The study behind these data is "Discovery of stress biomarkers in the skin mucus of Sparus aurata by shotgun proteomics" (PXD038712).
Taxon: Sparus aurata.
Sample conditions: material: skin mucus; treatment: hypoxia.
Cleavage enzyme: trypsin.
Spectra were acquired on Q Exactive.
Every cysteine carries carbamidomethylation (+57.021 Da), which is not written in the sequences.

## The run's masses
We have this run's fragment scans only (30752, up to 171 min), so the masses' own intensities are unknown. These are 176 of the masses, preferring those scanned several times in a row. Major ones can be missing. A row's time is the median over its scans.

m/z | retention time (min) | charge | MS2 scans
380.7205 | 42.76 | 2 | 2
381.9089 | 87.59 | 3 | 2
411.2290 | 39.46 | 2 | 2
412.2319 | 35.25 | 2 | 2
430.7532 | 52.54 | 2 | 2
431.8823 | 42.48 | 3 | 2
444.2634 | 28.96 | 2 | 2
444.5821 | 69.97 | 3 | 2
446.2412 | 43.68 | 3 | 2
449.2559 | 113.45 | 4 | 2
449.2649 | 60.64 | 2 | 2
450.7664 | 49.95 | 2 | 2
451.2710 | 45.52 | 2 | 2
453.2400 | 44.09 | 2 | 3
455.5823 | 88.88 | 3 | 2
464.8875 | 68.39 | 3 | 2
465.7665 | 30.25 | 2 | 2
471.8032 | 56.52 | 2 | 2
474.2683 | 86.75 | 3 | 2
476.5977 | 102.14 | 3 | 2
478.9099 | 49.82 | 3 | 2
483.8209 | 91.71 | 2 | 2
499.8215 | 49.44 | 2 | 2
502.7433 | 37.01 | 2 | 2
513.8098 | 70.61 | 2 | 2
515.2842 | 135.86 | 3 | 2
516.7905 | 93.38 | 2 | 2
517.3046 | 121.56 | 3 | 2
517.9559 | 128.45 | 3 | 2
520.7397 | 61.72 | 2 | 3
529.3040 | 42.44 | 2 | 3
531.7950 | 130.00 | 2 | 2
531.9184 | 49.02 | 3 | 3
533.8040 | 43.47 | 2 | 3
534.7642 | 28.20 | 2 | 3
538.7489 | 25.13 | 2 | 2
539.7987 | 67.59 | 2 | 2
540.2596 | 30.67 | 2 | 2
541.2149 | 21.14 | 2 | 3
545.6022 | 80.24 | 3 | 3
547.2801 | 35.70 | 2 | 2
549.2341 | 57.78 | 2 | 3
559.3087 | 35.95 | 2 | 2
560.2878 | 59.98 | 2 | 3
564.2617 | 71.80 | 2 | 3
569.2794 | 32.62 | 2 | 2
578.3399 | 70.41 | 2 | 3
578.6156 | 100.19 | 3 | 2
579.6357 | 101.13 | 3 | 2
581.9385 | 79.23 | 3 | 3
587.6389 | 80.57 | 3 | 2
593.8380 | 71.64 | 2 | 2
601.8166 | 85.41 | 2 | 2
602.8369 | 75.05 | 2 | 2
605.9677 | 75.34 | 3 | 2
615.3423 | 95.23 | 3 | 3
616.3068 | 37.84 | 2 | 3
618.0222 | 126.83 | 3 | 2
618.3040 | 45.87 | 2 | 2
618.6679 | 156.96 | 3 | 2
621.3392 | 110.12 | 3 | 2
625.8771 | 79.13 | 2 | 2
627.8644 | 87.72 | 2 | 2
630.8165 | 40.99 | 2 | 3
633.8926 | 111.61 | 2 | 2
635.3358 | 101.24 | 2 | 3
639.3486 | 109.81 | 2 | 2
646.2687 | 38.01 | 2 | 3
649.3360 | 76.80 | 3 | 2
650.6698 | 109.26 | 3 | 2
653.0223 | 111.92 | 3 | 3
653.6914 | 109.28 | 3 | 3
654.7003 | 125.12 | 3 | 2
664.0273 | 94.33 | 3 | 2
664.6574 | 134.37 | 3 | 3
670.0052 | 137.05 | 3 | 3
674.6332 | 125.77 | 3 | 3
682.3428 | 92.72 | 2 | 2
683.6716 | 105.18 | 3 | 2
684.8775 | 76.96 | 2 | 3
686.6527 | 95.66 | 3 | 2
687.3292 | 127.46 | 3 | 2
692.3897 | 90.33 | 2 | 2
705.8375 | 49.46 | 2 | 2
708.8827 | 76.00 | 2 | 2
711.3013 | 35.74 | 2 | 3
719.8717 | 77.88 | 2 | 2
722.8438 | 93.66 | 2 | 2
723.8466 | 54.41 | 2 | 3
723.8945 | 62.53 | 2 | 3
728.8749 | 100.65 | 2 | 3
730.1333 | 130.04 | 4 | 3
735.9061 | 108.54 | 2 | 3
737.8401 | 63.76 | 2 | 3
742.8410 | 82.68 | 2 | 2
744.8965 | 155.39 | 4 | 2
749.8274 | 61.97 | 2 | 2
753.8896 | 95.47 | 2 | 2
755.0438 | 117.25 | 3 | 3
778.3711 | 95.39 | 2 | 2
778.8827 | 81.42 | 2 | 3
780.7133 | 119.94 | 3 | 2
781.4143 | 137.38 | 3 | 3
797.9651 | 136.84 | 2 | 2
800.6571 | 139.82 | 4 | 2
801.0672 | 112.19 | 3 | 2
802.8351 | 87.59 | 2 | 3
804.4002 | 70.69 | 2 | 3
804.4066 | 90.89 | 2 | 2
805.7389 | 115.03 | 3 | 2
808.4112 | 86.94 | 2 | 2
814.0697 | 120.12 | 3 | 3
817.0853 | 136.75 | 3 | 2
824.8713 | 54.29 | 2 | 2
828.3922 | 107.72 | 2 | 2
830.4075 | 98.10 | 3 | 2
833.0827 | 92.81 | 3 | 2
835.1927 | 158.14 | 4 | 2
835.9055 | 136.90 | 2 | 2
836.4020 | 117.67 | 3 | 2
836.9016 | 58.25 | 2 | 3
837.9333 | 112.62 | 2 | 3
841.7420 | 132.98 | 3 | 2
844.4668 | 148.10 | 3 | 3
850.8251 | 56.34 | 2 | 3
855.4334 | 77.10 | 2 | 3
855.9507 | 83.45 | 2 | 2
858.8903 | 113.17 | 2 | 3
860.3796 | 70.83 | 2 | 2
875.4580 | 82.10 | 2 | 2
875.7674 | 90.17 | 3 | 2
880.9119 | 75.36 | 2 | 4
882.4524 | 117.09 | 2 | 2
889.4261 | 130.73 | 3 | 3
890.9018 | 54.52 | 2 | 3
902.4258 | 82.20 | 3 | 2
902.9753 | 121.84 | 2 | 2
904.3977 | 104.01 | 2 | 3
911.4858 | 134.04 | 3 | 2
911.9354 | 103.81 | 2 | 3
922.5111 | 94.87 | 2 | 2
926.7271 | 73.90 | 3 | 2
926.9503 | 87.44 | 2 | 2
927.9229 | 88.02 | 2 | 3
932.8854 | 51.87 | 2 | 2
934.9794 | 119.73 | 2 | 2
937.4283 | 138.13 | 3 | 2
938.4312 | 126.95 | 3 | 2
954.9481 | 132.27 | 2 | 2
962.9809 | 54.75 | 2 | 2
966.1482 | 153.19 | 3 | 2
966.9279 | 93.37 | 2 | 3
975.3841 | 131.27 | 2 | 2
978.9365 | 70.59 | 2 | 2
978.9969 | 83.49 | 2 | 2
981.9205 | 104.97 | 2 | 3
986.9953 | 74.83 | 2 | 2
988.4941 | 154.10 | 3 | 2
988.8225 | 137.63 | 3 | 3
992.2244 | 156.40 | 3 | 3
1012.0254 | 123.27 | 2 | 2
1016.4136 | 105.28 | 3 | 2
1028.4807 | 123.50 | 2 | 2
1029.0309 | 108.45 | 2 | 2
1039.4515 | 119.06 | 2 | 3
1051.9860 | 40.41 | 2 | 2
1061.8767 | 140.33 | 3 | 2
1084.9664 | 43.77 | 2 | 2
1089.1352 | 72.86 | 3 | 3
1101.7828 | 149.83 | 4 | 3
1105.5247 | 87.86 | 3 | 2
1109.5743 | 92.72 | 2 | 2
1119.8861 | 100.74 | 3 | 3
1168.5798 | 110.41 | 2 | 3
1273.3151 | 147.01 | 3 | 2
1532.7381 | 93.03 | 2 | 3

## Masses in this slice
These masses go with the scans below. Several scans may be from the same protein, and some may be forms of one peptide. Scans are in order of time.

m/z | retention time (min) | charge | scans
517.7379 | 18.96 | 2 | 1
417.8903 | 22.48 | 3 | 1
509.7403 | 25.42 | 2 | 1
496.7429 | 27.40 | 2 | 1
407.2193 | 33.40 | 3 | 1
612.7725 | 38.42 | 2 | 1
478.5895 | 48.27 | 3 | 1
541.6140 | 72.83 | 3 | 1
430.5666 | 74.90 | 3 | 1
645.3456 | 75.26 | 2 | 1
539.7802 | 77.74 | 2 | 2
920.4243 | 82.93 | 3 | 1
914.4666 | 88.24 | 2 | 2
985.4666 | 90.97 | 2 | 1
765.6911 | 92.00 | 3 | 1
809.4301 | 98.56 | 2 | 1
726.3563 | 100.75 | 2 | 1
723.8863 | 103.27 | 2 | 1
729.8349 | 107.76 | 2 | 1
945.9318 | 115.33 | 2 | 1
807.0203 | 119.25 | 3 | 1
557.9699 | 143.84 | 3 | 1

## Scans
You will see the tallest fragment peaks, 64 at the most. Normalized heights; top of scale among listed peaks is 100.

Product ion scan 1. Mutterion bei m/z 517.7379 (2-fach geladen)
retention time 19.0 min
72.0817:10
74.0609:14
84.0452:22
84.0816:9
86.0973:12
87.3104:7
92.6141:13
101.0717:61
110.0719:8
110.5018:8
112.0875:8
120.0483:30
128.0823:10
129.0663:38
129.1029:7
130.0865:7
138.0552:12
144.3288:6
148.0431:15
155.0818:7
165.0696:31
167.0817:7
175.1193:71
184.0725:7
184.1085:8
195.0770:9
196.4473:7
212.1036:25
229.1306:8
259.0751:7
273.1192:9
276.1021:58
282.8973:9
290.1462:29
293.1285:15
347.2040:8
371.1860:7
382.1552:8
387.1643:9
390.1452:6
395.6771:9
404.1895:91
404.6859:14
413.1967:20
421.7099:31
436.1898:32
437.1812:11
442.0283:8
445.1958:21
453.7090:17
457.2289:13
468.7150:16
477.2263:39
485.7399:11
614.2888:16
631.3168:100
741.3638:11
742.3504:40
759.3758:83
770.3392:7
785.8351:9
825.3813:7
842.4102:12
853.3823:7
Explained peaks: 175.12 -> y1 +R; 290.15 -> y2 +D; 404.19 -> y3 +N; 631.32 -> y5 +NL; 759.38 -> y6 +Q; 453.71 -> y7^2 +M[+15.9949]; 129.07 -> b2 +GA; 276.10 -> b3 +M[+15.9949]; 273.12 -> y2-NH3; 387.16 -> y3-NH3; 614.29 -> y5-NH3; 741.36 -> y6-H2O; 742.35 -> y6-NH3; 371.19 -> y6-H2O^2; 842.41 -> y7-CH4SO; 421.71 -> y7-CH4SO^2; 445.20 -> y7-NH3^2; 212.10 -> b3-CH4SO; 101.07 -> a2; 485.74 -> parent-CH4SO^2; 390.15 -> M[+15.9949]QN internal; 84.05 -> imm Q-NH3; 86.10 -> imm L/I; 112.09 -> imm R-NH3
Candidate sequences:
- GAM[+15.9949]QNLNDR (very high, 99%)
Protein: Keratin 18b (LOC115584132, A0A671XAV3) (or a close relative)

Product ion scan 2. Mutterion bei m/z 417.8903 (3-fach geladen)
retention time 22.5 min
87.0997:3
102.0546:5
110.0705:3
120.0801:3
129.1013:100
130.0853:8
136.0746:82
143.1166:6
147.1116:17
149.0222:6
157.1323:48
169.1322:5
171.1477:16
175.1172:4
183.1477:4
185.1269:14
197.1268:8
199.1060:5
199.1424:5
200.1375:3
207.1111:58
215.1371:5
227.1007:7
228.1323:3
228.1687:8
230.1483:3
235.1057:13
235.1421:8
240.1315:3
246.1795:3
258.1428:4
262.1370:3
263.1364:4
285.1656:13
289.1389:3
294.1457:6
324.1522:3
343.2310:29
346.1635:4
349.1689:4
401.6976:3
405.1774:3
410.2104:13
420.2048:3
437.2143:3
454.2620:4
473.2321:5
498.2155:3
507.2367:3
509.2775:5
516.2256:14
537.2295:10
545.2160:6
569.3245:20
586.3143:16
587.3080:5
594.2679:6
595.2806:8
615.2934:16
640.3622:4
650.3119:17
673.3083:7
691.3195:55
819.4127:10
Explained peaks: 147.11 -> y1 +K; 262.14 -> y2 +D; 349.17 -> y3 +S; 420.20 -> y4 +A; 507.24 -> y5 +S; 594.27 -> y6 +S; 691.32 -> y7 +P; 346.16 -> y7^2; 819.41 -> y8 +K; 410.21 -> y8^2; 509.28 -> y10^2 +VV; 235.11 -> b2 +AY; 129.10 -> y1-H2O; 130.09 -> y1-NH3; 673.31 -> y7-H2O; 401.70 -> y8-NH3^2; 207.11 -> a2; 545.22 -> PSSASD internal; 136.07 -> imm Y
Candidate sequences:
- AYVVKPSSASDK (very high, 99%)
Protein: Carboxymethylenebutenolidase homolog (CMBL, A0A671XEN8)

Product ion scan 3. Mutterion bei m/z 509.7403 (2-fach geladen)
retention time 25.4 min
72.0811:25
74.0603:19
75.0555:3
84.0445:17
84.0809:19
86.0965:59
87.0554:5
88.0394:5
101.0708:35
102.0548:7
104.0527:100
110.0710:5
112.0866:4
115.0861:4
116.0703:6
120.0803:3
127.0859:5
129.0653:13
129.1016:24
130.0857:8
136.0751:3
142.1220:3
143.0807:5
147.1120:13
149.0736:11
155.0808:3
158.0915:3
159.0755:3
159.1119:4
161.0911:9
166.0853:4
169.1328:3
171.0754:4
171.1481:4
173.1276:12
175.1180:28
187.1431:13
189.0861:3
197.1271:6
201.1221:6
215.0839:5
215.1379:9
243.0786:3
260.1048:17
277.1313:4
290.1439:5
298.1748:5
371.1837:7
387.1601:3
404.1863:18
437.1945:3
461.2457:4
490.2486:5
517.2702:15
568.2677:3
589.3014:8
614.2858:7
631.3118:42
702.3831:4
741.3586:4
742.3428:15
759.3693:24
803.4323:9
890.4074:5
Against scan 1, this peptide measures about 16.00 Da lighter. Shared peaks include scan 1's b2, y1, y2, y3, y5 and y6. Shifted by that mass: that scan's b3 to 260.10.
Explained peaks: 175.12 -> y1 +R; 290.14 -> y2 +D; 404.19 -> y3 +N; 517.27 -> y4 +L; 631.31 -> y5 +N; 759.37 -> y6 +Q; 890.41 -> y7 +M; 129.07 -> b2 +GA; 260.10 -> b3 +M; 158.09 -> y1-NH3; 387.16 -> y3-NH3; 614.29 -> y5-NH3; 741.36 -> y6-H2O; 742.34 -> y6-NH3; 371.18 -> y6-H2O^2; 437.19 -> y7-NH3^2; 101.07 -> a2; 84.04 -> imm Q-NH3; 86.10 -> imm L/I; 87.06 -> imm N; 88.04 -> imm D; 104.05 -> imm M; 112.09 -> imm R-NH3
Candidate sequences:
- GAMQNLNDR (very high, 99%)
Protein: Keratin 18b (LOC115584132, A0A671XAV3) (or a close relative)

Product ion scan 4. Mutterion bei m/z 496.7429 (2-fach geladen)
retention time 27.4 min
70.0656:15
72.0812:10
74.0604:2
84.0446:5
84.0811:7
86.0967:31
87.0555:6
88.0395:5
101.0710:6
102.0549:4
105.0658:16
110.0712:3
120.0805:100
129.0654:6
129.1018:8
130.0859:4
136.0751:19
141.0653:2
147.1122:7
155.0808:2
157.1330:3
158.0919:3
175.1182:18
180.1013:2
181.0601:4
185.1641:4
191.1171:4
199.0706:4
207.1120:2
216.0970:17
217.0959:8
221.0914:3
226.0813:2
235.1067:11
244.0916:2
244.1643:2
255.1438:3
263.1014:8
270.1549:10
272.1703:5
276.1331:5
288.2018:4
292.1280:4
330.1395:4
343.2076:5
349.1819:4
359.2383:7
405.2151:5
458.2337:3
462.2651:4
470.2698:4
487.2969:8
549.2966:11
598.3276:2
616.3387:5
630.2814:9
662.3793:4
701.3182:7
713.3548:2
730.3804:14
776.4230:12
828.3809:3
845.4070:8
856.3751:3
Explained peaks: 175.12 -> y1 +R; 288.20 -> y2 +I; 359.24 -> y3 +A; 487.30 -> y4 +Q; 616.34 -> y5 +E; 730.38 -> y6 +N; 845.41 -> y7 +D; 263.10 -> b2 +FD; 158.09 -> y1-NH3; 470.27 -> y4-NH3; 598.33 -> y5-H2O; 713.35 -> y6-NH3; 828.38 -> y7-NH3; 235.11 -> a2; 216.10 -> NE-CO internal; 226.08 -> NE-H2O internal; 244.09 -> NE internal; 84.04 -> imm E-H2O; 86.10 -> imm L/I; 87.06 -> imm N; 88.04 -> imm D; 101.07 -> imm Q; 102.05 -> imm E; 120.08 -> imm F
Candidate sequences:
- FDNEQAIR (very high, 99%)
Protein: Keratin 18b (LOC115584132, A0A671XAV3) (or a close relative)

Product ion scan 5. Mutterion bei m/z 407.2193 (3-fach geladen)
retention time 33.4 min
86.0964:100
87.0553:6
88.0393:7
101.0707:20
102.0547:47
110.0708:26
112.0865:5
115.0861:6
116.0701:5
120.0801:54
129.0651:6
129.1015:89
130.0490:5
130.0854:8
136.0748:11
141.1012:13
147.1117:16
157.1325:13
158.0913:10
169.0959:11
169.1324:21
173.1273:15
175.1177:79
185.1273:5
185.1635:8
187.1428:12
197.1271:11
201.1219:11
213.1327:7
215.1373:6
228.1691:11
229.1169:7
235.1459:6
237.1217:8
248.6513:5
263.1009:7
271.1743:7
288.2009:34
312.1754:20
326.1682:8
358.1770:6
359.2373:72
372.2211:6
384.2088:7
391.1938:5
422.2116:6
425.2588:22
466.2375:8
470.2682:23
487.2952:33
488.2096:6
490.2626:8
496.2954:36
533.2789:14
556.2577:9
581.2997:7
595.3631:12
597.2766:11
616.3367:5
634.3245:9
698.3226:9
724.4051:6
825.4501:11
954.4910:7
Relative to scan 4, the neutral mass is about 227.16 Da heavier. The peaks in common include that scan's y1, y2, y3, y4 and y5. Moved by the same mass: that scan's b2 to 490.26 (b4 here).
Explained peaks: 175.12 -> y1 +R; 288.20 -> y2 +I; 359.24 -> y3 +A; 487.30 -> y4 +Q; 616.34 -> y5 +E; 228.17 -> b2 +VK; 490.26 -> b4 +FD; 158.09 -> y1-NH3; 271.17 -> y2-NH3; 470.27 -> y4-NH3; 237.12 -> b4-NH3^2; 157.13 -> AI-CO internal; 185.13 -> AI internal; 263.10 -> FD internal; 391.19 -> KFD internal; 86.10 -> imm L/I; 87.06 -> imm N; 88.04 -> imm D; 101.07 -> imm Q; 102.05 -> imm E; 112.09 -> imm R-NH3; 120.08 -> imm F
Candidate sequences:
- VKFDNEQAIR (very high, 99%)
Protein: Keratin 18b (LOC115584132, A0A671XAV3) (or a close relative)

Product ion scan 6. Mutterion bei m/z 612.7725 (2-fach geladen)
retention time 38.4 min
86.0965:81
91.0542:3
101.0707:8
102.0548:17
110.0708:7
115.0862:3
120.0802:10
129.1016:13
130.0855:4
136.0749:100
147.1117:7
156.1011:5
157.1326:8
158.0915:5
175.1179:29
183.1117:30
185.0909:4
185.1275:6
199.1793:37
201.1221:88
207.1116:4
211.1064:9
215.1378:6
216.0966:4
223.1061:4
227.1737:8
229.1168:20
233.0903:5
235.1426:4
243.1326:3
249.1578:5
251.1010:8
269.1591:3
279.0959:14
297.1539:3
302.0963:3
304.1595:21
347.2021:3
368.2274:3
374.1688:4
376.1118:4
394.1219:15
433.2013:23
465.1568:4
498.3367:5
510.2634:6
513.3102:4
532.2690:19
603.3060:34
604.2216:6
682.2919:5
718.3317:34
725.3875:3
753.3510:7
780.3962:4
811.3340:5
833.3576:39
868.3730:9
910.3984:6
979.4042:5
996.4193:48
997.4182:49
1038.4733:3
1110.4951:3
Explained peaks: 175.12 -> y1 +R; 304.16 -> y2 +E; 433.20 -> y3 +E; 532.27 -> y4 +V; 603.31 -> y5 +A; 718.33 -> y6 +D; 833.36 -> y7 +D; 996.42 -> y8 +Y; 229.12 -> b2 +EV; 158.09 -> y1-NH3; 211.11 -> b2-H2O; 374.17 -> b3-H2O; 604.22 -> b5-H2O; 102.05 -> a1; 201.12 -> a2; 251.10 -> YD-CO internal; 279.10 -> YD internal; 302.10 -> DDA internal; 394.12 -> YDD internal; 465.16 -> YDDA internal; 136.07 -> imm Y
Candidate sequences:
- EVYDDAVEER (very high, 99%)
Protein: a variant or close relative of RB binding protein 7, chromatin remodeling factor (RBBP7, A0A671U9S8)
Another precursor seems to contribute: LIEDNEYTAR, charge 2, m/z 612.30; its peaks: 227.17 -> b2; 347.20 -> y3; 510.26 -> y4; 753.35 -> y6; 868.37 -> y7; 997.42 -> y8; 1110.50 -> y9

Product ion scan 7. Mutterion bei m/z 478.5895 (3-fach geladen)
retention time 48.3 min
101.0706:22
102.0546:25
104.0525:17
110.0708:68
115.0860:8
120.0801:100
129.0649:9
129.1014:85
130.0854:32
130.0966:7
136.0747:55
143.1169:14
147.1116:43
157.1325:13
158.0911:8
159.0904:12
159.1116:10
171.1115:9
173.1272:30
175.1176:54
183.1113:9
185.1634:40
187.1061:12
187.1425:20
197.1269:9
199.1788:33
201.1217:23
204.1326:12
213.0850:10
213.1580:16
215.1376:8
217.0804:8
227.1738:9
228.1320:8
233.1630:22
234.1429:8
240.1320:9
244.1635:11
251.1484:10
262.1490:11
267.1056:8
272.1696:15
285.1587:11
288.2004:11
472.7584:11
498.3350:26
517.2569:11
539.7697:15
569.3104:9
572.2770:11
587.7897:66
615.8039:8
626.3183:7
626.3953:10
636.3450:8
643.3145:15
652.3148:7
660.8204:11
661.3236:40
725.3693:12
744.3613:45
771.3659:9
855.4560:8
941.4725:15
Explained peaks: 175.12 -> y1 +R; 288.20 -> y2 +I; 569.31 -> y5 +SGH; 285.16 -> y5^2; 771.37 -> y7 +SD; 941.47 -> y9 +GL; 539.77 -> y10^2 +H; 227.17 -> b2 +LI; 158.09 -> y1-NH3; 652.31 -> y12-NH3^2; 199.18 -> a2; 102.05 -> imm E; 110.07 -> imm H
Candidate sequences:
- LIEHGLSDSGHIR (very high, 99%)
Protein: 54 kDa nucleoporin (NUP54, A0A671VBZ0)

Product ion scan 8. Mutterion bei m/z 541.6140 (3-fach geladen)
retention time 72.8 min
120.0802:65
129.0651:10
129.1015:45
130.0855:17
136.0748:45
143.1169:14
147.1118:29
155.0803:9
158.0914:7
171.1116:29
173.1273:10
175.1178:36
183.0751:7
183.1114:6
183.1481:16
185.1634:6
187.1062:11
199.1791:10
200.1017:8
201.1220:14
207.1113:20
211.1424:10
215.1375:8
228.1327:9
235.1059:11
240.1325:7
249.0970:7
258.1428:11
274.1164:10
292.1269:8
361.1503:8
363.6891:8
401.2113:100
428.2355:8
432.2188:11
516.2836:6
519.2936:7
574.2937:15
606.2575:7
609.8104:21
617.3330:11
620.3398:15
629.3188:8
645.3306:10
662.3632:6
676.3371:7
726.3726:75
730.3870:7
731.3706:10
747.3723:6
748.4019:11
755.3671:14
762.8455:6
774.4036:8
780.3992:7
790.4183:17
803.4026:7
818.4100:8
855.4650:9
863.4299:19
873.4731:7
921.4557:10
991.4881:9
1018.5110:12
Explained peaks: 175.12 -> y1 +R; 401.21 -> y3 +PE; 629.32 -> y5 +ID; 726.37 -> y6 +P; 363.69 -> y6^2; 863.43 -> y7 +H; 432.22 -> y7^2; 991.49 -> y8 +Q; 574.29 -> y10^2 +GV; 609.81 -> y11^2 +A; 755.37 -> y14^2 +GSF; 171.11 -> b2 +LG; 258.14 -> b3 +S; 158.09 -> y1-NH3; 240.13 -> b3-H2O; 143.12 -> a2; 129.07 -> AG internal; 183.15 -> PI-CO internal; 207.11 -> SF-CO internal; 211.14 -> PI internal; 228.13 -> VQ internal; 235.11 -> SF internal; 274.12 -> GSF-H2O internal; 292.13 -> GSF internal; 120.08 -> imm F
Candidate sequences:
- LGSFAGVQHPIDPER (very high, 99%)
Protein: E3 ubiquitin-protein ligase XIAP (xiap, A0A671YXK3)

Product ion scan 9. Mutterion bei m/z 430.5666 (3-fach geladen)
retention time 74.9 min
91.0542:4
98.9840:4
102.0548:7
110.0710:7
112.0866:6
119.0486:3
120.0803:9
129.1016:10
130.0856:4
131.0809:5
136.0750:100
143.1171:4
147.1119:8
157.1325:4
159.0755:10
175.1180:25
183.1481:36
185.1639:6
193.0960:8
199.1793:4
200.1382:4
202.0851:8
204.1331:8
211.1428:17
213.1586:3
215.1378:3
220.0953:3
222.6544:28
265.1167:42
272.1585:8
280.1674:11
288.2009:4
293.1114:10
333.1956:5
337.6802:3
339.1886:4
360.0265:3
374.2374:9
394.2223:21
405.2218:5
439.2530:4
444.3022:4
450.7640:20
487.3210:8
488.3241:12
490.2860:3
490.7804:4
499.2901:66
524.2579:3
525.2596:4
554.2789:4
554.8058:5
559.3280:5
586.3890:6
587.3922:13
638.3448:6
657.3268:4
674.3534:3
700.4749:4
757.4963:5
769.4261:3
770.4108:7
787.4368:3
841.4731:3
Explained peaks: 175.12 -> y1 +R; 444.30 -> y3 +LR; 222.65 -> y3^2; 559.33 -> y4 +D; 280.17 -> y4^2; 674.35 -> y5 +D; 337.68 -> y5^2; 787.44 -> y6 +I; 394.22 -> y6^2; 450.76 -> y7^2 +I; 499.29 -> y8^2 +P; 333.20 -> y8^3; 293.11 -> b2 +YE; 657.33 -> y5-NH3; 769.43 -> y6-H2O; 770.41 -> y6-NH3; 490.29 -> y8-H2O^2; 490.78 -> y8-NH3^2; 554.81 -> y9-H2O^2; 265.12 -> a2; 183.15 -> PI-CO internal; 211.14 -> PI internal; 439.25 -> PIID internal; 554.28 -> PIIDD internal; 102.05 -> imm E; 112.09 -> imm R-NH3; 136.08 -> imm Y
Candidate sequences:
- YEPIIDDLRR (very high, 99%)
Protein: Keratin 18b (LOC115584132, A0A671XAV3) (or a close relative)

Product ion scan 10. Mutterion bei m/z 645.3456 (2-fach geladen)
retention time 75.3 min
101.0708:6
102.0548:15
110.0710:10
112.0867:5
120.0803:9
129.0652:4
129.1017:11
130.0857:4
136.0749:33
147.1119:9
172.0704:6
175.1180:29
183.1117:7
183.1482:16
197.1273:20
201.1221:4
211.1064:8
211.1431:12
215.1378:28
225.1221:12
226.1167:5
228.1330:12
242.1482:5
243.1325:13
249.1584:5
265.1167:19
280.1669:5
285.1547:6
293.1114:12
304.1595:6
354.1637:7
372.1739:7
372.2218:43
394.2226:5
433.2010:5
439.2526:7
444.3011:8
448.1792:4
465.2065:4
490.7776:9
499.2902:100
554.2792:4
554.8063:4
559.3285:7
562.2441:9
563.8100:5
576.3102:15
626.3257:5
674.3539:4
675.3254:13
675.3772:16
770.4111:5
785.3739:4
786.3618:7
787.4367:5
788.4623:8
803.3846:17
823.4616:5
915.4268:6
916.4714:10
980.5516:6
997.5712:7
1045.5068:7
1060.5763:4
The same neutral mass as scan 9, at another charge and at about the same time. Shared peaks include scan 9's b2, y1, y3, y4, y5, y6, y6^2 and y8^2.
Explained peaks: 175.12 -> y1 +R; 444.30 -> y3 +LR; 559.33 -> y4 +D; 674.35 -> y5 +D; 787.44 -> y6 +I; 394.22 -> y6^2; 997.57 -> y8 +PI; 499.29 -> y8^2; 563.81 -> y9^2 +E; 293.11 -> b2 +YE; 770.41 -> y6-NH3; 980.55 -> y8-NH3; 490.78 -> y8-NH3^2; 554.81 -> y9-H2O^2; 265.12 -> a2; 439.25 -> PIID internal; 554.28 -> PIIDD internal; 102.05 -> imm E; 112.09 -> imm R-NH3; 136.07 -> imm Y
Candidate sequences:
- YEPIIDDLRR (very high, 99%)
Protein: Keratin 18b (LOC115584132, A0A671XAV3) (or a close relative)
Another precursor seems to contribute: ELEIQLEEER, charge 2, m/z 644.32; its peaks: 243.13 -> b2; 304.16 -> y2; 372.17 -> b3; 433.20 -> y3; 562.24 -> y4; 675.33 -> y5; 803.38 -> y6; 916.47 -> y7; 1045.51 -> y8

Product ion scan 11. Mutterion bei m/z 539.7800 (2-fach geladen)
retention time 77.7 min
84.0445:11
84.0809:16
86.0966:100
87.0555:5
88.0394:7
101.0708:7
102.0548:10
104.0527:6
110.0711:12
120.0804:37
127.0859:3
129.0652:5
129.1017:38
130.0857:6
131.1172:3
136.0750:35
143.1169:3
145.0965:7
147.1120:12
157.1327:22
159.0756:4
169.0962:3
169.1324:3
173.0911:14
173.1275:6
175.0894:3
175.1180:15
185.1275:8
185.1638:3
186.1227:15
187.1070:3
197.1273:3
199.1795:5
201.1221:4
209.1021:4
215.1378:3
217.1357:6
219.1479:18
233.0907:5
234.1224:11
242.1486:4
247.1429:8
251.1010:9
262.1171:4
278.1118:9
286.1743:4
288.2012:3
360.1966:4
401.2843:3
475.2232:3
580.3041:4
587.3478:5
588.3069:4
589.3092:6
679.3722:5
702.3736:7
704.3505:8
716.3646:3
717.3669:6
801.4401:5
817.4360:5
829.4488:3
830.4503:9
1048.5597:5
Explained peaks: 175.12 -> y1 +R; 288.20 -> y2 +L; 401.28 -> y3 +L; 587.35 -> y5 +AD; 702.37 -> y6 +D; 801.44 -> y7 +V; 278.11 -> b2 +YN; 86.10 -> imm L/I; 87.06 -> imm N; 88.04 -> imm D; 136.08 -> imm Y
Candidate sequences:
- YNVDADLLR (very high, 99%)
Protein: 54 kDa nucleoporin (NUP54, A0A671VBZ0)
Another precursor seems to contribute: FVLQIDNAR, charge 2, m/z 538.30; its peaks: 247.14 -> b2; 360.20 -> y3; 475.22 -> y4; 588.31 -> y5; 716.36 -> y6; 829.45 -> y7

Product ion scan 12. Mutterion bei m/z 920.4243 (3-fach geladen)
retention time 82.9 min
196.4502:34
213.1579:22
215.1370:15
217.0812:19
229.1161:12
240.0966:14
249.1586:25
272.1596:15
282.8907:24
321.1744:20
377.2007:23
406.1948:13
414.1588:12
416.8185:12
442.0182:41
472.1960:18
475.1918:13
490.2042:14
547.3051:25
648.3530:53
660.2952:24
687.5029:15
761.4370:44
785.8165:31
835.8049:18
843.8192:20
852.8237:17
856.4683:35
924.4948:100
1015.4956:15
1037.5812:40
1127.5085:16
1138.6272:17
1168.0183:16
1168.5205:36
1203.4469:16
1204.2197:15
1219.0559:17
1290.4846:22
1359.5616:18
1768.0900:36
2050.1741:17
Explained peaks: -
Candidate sequences: unidentified

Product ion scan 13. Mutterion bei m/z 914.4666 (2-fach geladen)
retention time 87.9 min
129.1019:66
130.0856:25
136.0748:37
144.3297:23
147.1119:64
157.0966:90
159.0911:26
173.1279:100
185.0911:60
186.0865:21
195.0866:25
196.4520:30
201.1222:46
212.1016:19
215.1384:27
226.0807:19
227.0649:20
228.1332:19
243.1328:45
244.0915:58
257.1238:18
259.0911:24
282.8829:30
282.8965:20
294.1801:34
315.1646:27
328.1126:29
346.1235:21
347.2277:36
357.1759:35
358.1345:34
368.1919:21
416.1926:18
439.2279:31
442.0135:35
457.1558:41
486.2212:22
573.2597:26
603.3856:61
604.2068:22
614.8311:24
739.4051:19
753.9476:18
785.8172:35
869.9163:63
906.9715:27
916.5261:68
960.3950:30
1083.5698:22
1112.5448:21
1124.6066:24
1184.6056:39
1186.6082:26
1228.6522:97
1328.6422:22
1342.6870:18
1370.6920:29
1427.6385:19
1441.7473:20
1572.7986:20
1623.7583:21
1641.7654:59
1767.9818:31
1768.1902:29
Explained peaks: 147.11 -> y1 +K; 294.18 -> y2 +F; 603.39 -> y5 +PLV; 1228.65 -> y11; 614.83 -> y11^2; 1342.69 -> y12 +N; 243.13 -> b2 +LE; 357.18 -> b3 +N; 486.22 -> b4 +E; 129.10 -> y1-H2O; 130.09 -> y1-NH3; 215.14 -> a2; 358.13 -> NEN internal
Candidate sequences:
- LENENPTDPNTPLVFK (high, 90%)
Protein: Presequence protease, mitochondrial (PITRM1, A0A671YWV9)

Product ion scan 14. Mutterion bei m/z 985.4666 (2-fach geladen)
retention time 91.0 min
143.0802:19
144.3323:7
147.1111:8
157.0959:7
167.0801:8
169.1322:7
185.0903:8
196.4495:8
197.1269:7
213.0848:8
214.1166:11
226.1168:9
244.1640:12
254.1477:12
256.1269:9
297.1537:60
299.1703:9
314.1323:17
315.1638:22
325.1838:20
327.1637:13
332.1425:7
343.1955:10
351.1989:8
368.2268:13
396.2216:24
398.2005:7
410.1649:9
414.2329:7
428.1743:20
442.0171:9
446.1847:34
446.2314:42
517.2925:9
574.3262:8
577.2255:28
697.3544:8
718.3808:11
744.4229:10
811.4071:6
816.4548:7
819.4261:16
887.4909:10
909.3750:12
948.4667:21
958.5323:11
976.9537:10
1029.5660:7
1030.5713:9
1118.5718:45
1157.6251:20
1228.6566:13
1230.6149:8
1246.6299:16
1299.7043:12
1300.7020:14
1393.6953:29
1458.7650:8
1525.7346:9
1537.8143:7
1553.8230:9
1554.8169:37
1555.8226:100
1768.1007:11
Explained peaks: 446.23 -> y4; 574.33 -> y5 +K; 718.38 -> y7 +GS; 819.43 -> y8 +T; 948.47 -> y9 +E; 1118.57 -> y11 +GL; 1246.63 -> y12 +Q; 1393.70 -> y13 +F; 697.35 -> y13^2; 332.14 -> b3 +[+42.0106]-TST; 446.18 -> b4 +N; 577.23 -> b5 +M; 909.38 -> b8 +FQG; 213.08 -> b2-H2O; 314.13 -> b3-H2O; 428.17 -> b4-H2O; 976.95 -> parent-NH3^2; 299.17 -> QGL internal
Candidate sequences:
- [+42.0106]-TSTNMFQGLETGSKPSSR (very high, 99%)
Protein: Jupiter microtubule associated homolog 2 (JPT2, A0A671VQQ8)

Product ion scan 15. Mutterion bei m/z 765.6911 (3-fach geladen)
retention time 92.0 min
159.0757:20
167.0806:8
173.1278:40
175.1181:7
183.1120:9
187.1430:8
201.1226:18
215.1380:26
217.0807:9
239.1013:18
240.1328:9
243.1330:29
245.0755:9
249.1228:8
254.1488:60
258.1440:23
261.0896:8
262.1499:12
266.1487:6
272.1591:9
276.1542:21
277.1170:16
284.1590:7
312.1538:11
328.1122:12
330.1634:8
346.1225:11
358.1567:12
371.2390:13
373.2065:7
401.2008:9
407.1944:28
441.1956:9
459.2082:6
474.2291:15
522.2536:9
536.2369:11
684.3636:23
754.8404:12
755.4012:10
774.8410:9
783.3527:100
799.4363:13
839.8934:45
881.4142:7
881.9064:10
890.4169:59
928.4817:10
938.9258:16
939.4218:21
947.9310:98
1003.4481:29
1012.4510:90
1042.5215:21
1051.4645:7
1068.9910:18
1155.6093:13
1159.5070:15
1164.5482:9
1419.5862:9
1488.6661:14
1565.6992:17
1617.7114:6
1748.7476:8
Explained peaks: 276.15 -> y2 +EK; 407.19 -> y3 +M; 536.24 -> y4 +E; 1051.46 -> y8; 1164.55 -> y9 +L; 754.84 -> y12^2 +NTE; 1565.70 -> y13 +G; 783.35 -> y13^2; 839.89 -> y14^2 +L; 890.42 -> y15^2 +T; 947.93 -> y16^2 +D; 1012.45 -> y17^2 +E; 1068.99 -> y18^2 +L; 159.08 -> b2 +AS; 272.16 -> b3 +L; 401.20 -> b4 +E; 258.14 -> y2-H2O; 774.84 -> y13-NH3^2; 881.41 -> y15-H2O^2; 881.91 -> y15-NH3^2; 938.93 -> y16-H2O^2; 939.42 -> y16-NH3^2; 1003.45 -> y17-H2O^2; 254.15 -> b3-H2O; 373.21 -> a4; 173.13 -> SL-CO internal; 183.11 -> SL-H2O internal; 187.14 -> TL-CO internal; 201.12 -> SL internal; 215.14 -> TL internal; 217.08 -> DT internal; 243.13 -> LE internal; 245.08 -> ED internal; 261.09 -> ME internal; 312.15 -> SLE-H2O internal; 328.11 -> EDT-H2O internal; 330.16 -> SLE internal; 346.12 -> EDT internal; 358.16 -> LED internal; 459.21 -> LEDT internal
Candidate sequences:
- ASLEDTLGNTELRNNMEMEK (very high, 99%)
Protein: Keratin 18b (LOC115584132, A0A671XAV3) (or a close relative)

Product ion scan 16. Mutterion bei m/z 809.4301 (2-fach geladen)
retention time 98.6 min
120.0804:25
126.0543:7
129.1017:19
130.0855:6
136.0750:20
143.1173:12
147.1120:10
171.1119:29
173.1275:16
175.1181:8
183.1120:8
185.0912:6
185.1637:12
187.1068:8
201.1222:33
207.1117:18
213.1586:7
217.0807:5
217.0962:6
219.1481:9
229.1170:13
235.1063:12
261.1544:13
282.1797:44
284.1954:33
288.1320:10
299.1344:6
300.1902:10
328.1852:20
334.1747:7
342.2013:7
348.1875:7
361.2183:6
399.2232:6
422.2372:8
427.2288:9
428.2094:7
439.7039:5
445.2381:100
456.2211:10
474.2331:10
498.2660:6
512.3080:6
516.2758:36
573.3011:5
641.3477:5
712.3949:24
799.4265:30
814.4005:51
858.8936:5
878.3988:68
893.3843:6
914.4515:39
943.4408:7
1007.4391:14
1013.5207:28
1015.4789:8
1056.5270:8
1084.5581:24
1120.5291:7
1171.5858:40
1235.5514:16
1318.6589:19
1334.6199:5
Explained peaks: 147.11 -> y1 +K; 261.15 -> y2 +N; 348.19 -> y3 +S; 445.24 -> y4 +P; 516.28 -> y5 +A; 712.39 -> y7 +PV; 799.43 -> y8 +S; 914.45 -> y9 +D; 1013.52 -> y10 +V; 1084.56 -> y11 +A; 1171.59 -> y12 +S; 1318.66 -> y13 +F; 201.12 -> b2 +LS; 300.19 -> b3 +V; 129.10 -> y1-H2O; 130.09 -> y1-NH3; 427.23 -> y4-H2O; 428.21 -> y4-NH3; 498.27 -> y5-H2O; 183.11 -> b2-H2O; 282.18 -> b3-H2O; 173.13 -> a2; 185.09 -> SP internal; 187.11 -> SV internal; 207.11 -> FS-CO internal; 217.10 -> FS-H2O internal; 235.11 -> FS internal; 299.13 -> PSN internal; 334.17 -> SVF internal; 120.08 -> imm F
Candidate sequences:
- LSVFSAVDSPVAPSNK (very high, 99%)
Protein: Presequence protease, mitochondrial (PITRM1, A0A671YWV9)
Another precursor seems to contribute: AVLVDLEPGTM[+15.9949]DSVR, charge 2, m/z 809.41; its peaks: 171.11 -> b2; 175.12 -> y1; 284.20 -> b3; 361.22 -> y3; 878.40 -> y8; 1007.44 -> y9; 1120.53 -> y10; 1235.55 -> y11; 1334.62 -> y12

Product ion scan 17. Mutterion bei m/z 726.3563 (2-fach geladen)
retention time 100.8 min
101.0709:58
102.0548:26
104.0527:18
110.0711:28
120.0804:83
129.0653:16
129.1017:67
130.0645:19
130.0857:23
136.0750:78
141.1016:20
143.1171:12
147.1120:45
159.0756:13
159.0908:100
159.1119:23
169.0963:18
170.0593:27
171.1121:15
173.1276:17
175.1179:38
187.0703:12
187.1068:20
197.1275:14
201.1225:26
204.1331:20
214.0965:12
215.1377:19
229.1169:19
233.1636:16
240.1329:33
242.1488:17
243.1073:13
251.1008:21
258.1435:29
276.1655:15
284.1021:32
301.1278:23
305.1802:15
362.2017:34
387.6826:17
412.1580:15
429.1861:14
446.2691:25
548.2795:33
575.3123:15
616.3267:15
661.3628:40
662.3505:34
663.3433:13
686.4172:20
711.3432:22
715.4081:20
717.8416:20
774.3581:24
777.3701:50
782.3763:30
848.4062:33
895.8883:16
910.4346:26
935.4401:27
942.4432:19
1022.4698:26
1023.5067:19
Explained peaks: 147.11 -> y1 +K; 204.13 -> y2 +G; 305.18 -> y3 +T; 362.20 -> y4 +G; 548.28 -> y5 +W; 711.34 -> y6 +Y; 782.38 -> y7 +A; 910.43 -> y8 +Q; 301.13 -> b2 +WN; 429.19 -> b3 +Q; 129.10 -> y1-H2O; 130.09 -> y1-NH3; 187.11 -> y2-NH3; 284.10 -> b2-NH3; 412.16 -> b3-NH3; 717.84 -> parent-NH3^2; 101.07 -> imm Q; 136.08 -> imm Y; 159.09 -> imm W
Candidate sequences:
- WNQLQAYWGTGK (very high, 99%)
Protein: 54 kDa nucleoporin (NUP54, A0A671VBZ0)

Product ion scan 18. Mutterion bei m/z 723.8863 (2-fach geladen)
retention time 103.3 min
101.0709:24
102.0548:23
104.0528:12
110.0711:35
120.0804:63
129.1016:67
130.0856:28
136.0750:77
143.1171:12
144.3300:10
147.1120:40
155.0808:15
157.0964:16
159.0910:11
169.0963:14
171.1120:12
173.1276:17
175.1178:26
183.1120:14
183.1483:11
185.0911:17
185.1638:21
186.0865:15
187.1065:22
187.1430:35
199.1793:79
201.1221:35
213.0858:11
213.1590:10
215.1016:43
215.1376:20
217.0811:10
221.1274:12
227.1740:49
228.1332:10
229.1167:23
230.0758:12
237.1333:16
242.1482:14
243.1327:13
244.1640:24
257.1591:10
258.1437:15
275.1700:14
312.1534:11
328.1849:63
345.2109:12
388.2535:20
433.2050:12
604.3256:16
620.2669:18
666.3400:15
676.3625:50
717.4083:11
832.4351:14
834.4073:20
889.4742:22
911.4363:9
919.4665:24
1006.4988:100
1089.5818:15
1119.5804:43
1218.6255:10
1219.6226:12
Explained peaks: 147.11 -> y1 +K; 275.17 -> y2 +Q; 388.25 -> y3 +L; 604.33 -> y5 +SE; 717.41 -> y6 +I; 832.44 -> y7 +D; 919.47 -> y8 +S; 1006.50 -> y9 +S; 1119.58 -> y10 +I; 215.10 -> b2 +VD; 328.18 -> b3 +I; 129.10 -> y1-H2O; 130.09 -> y1-NH3; 257.16 -> y2-H2O; 258.14 -> y2-NH3; 187.11 -> a2; 101.07 -> imm Q; 102.05 -> imm E
Candidate sequences:
- VDIISSDISELQK (very high, 99%)
Protein: 54 kDa nucleoporin (NUP54, A0A671VBZ0)
Another precursor seems to contribute: ILETVNVPSFTPK, charge 2, m/z 722.91; its peaks: 227.17 -> b2; 244.16 -> y2; 345.21 -> y3; 676.36 -> y6; 889.47 -> y8; 1089.58 -> y10; 1218.63 -> y11

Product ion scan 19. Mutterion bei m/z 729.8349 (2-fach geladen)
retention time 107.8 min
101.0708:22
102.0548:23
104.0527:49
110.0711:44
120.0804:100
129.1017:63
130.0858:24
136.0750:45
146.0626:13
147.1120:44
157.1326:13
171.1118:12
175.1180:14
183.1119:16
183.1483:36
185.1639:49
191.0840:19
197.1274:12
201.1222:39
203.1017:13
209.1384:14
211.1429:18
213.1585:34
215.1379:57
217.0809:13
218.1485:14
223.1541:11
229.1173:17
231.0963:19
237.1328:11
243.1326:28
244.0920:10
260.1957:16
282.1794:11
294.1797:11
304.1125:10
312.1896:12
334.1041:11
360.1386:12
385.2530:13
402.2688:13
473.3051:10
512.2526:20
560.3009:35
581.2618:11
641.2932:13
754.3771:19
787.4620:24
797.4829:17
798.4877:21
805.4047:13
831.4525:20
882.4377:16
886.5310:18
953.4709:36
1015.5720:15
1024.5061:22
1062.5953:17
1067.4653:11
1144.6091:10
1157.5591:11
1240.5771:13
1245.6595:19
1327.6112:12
Explained peaks: 147.11 -> y1 +K; 512.25 -> y4 +SFM; 641.29 -> y5 +E; 754.38 -> y6 +L; 882.44 -> y7 +Q; 953.47 -> y8 +A; 1024.51 -> y9 +A; 1240.58 -> y11 +DT; 1327.61 -> y12 +S; 334.10 -> b3 +MSD; 129.10 -> y1-H2O; 130.09 -> y1-NH3; 191.08 -> a2; 304.11 -> SDT internal; 101.07 -> imm Q; 102.05 -> imm E; 104.05 -> imm M; 120.08 -> imm F
Candidate sequences:
- MSDTAAQLESFMK (very high, 99%)
Protein: Presequence protease, mitochondrial (PITRM1, A0A671YWV9)

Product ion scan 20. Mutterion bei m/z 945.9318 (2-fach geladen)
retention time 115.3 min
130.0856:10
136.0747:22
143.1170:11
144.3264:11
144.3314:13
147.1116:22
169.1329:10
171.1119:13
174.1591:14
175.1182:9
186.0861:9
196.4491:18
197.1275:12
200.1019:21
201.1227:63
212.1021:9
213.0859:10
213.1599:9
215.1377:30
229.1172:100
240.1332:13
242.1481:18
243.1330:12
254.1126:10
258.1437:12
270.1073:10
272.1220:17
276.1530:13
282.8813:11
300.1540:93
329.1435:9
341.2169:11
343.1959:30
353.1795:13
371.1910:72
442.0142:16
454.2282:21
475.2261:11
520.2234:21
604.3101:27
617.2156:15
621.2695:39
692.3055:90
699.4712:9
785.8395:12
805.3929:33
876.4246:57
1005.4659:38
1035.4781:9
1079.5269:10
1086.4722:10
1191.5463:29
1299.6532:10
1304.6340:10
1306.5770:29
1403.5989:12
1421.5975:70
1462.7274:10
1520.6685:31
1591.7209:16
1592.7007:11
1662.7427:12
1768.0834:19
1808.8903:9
Explained peaks: -
Candidate sequences: unknown

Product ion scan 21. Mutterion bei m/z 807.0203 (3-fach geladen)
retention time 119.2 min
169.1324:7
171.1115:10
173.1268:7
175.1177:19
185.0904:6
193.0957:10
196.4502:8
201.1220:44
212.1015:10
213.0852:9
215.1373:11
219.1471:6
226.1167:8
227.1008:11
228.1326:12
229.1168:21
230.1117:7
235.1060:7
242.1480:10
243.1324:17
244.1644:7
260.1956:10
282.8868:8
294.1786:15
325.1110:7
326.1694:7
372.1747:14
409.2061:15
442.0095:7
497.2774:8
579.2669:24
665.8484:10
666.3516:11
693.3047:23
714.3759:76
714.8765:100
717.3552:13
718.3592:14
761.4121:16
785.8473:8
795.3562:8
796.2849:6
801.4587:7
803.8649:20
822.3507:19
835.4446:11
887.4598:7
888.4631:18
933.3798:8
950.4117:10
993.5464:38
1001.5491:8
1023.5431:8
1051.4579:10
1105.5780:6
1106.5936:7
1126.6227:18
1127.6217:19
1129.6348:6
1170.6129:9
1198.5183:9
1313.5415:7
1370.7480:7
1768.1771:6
Explained peaks: 175.12 -> y1 +R; 579.27 -> y4 +PFC; 693.30 -> y5 +N; 822.35 -> y6 +E; 950.41 -> y7 +Q; 1051.46 -> y8 +T; 1198.52 -> y9 +F; 1313.54 -> y10 +D; 803.86 -> y13^2 +PPV; 933.38 -> y7-NH3; 795.36 -> y13-NH3^2; 796.28 -> b7-NH3; 193.10 -> a2
Candidate sequences:
- GYYSNNNPPVDFTQENPFCR (high, 90%)
Protein: 54 kDa nucleoporin (NUP54, A0A671VBZ0)

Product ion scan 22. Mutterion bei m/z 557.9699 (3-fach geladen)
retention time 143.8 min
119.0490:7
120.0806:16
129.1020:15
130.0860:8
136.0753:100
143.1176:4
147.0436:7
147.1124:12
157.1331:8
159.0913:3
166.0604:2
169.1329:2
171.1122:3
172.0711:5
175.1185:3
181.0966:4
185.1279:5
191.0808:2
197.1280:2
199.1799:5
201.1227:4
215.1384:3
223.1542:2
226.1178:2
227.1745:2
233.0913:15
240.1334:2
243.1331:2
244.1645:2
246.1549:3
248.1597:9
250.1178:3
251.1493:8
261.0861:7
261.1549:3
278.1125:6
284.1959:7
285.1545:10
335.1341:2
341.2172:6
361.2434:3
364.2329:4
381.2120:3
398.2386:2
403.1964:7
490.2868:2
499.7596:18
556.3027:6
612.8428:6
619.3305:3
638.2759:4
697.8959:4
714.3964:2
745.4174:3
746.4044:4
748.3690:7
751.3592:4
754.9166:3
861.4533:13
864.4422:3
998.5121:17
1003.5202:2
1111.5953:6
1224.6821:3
Explained peaks: 147.11 -> y1 +K; 248.16 -> y2 +T; 361.24 -> y3 +L; 490.29 -> y4 +E; 619.33 -> y5 +E; 748.37 -> y6 +E; 861.45 -> y7 +L; 998.51 -> y8 +H; 499.76 -> y8^2; 1111.60 -> y9 +I; 556.30 -> y9^2; 1224.68 -> y10 +I; 612.84 -> y10^2; 697.90 -> y12^2 +GI; 754.92 -> y13^2 +N; 278.11 -> b2 +YN; 335.13 -> b3 +G; 129.10 -> y1-H2O; 130.09 -> y1-NH3; 746.40 -> y13-NH3^2; 261.09 -> b2-NH3; 250.12 -> a2; 143.12 -> GI-CO internal; 171.11 -> GI internal; 172.07 -> NG internal; 197.13 -> LT-H2O internal; 199.18 -> II-CO internal; 215.14 -> LT internal; 223.15 -> IH-CO internal; 227.17 -> II internal; 243.13 -> LE internal; 251.15 -> IH internal; 284.20 -> GII internal; 285.15 -> NGI internal; 364.23 -> IIH internal; 398.24 -> NGII internal; 136.08 -> imm Y
Candidate sequences:
- YNGIIIHLEEELTK (very high, 99%)
Protein: Keratin 18b (LOC115584132, A0A671XAV3) (or a close relative)

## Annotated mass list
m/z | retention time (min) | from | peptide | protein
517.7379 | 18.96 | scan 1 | GAM[+15.9949]QNLNDR | Keratin 18b (A0A671XAV3) (or a close relative)
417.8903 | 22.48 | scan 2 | AYVVKPSSASDK | CMBL
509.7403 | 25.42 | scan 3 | GAMQNLNDR | Keratin 18b (A0A671XAV3) (or a close relative)
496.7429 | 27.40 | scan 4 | FDNEQAIR | Keratin 18b (A0A671XAV3) (or a close relative)
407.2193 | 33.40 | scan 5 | VKFDNEQAIR | Keratin 18b (A0A671XAV3) (or a close relative)
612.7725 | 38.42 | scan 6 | EVYDDAVEER | a variant or close relative of RBBP7
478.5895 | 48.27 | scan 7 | LIEHGLSDSGHIR | NUP54
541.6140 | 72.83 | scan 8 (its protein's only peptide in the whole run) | LGSFAGVQHPIDPER | xiap (rests on one peptide)
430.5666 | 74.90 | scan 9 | YEPIIDDLRR | Keratin 18b (A0A671XAV3) (or a close relative)
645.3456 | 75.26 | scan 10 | YEPIIDDLRR | Keratin 18b (A0A671XAV3) (or a close relative)
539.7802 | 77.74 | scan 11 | YNVDADLLR | NUP54
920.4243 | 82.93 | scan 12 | unknown | -
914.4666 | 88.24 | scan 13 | LENENPTDPNTPLVFK | PITRM1
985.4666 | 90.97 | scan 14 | [+42.0106]-TSTNMFQGLETGSKPSSR | JPT2
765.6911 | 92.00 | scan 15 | ASLEDTLGNTELRNNMEMEK | Keratin 18b (A0A671XAV3) (or a close relative)
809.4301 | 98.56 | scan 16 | LSVFSAVDSPVAPSNK | PITRM1
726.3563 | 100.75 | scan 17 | WNQLQAYWGTGK | NUP54
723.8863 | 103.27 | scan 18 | VDIISSDISELQK | NUP54
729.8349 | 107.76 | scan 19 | MSDTAAQLESFMK | PITRM1
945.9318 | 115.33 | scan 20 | unknown | -
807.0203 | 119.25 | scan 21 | GYYSNNNPPVDFTQENPFCR | NUP54
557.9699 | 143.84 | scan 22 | YNGIIIHLEEELTK | Keratin 18b (A0A671XAV3) (or a close relative)

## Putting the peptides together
- Scans 1, 3, 4, 5, 9, 10, 15 and 22: 6 peptides of Keratin 18b (LOC115584132, A0A671XAV3). These scans cover residues 91-99, 138-147, 175-184 and 327-360 of its 411 residues.
- Scans 7, 11, 17, 18 and 21: 5 peptides of 54 kDa nucleoporin (NUP54, A0A671VBZ0). These scans cover residues 260-291, 470-482, 572-580 and 609-621 of its 626 residues.
- Scans 13, 16 and 19: 3 peptides of Presequence protease, mitochondrial (PITRM1, A0A671YWV9). These scans cover residues 182-197, 786-798 and 945-960 of its 1025 residues.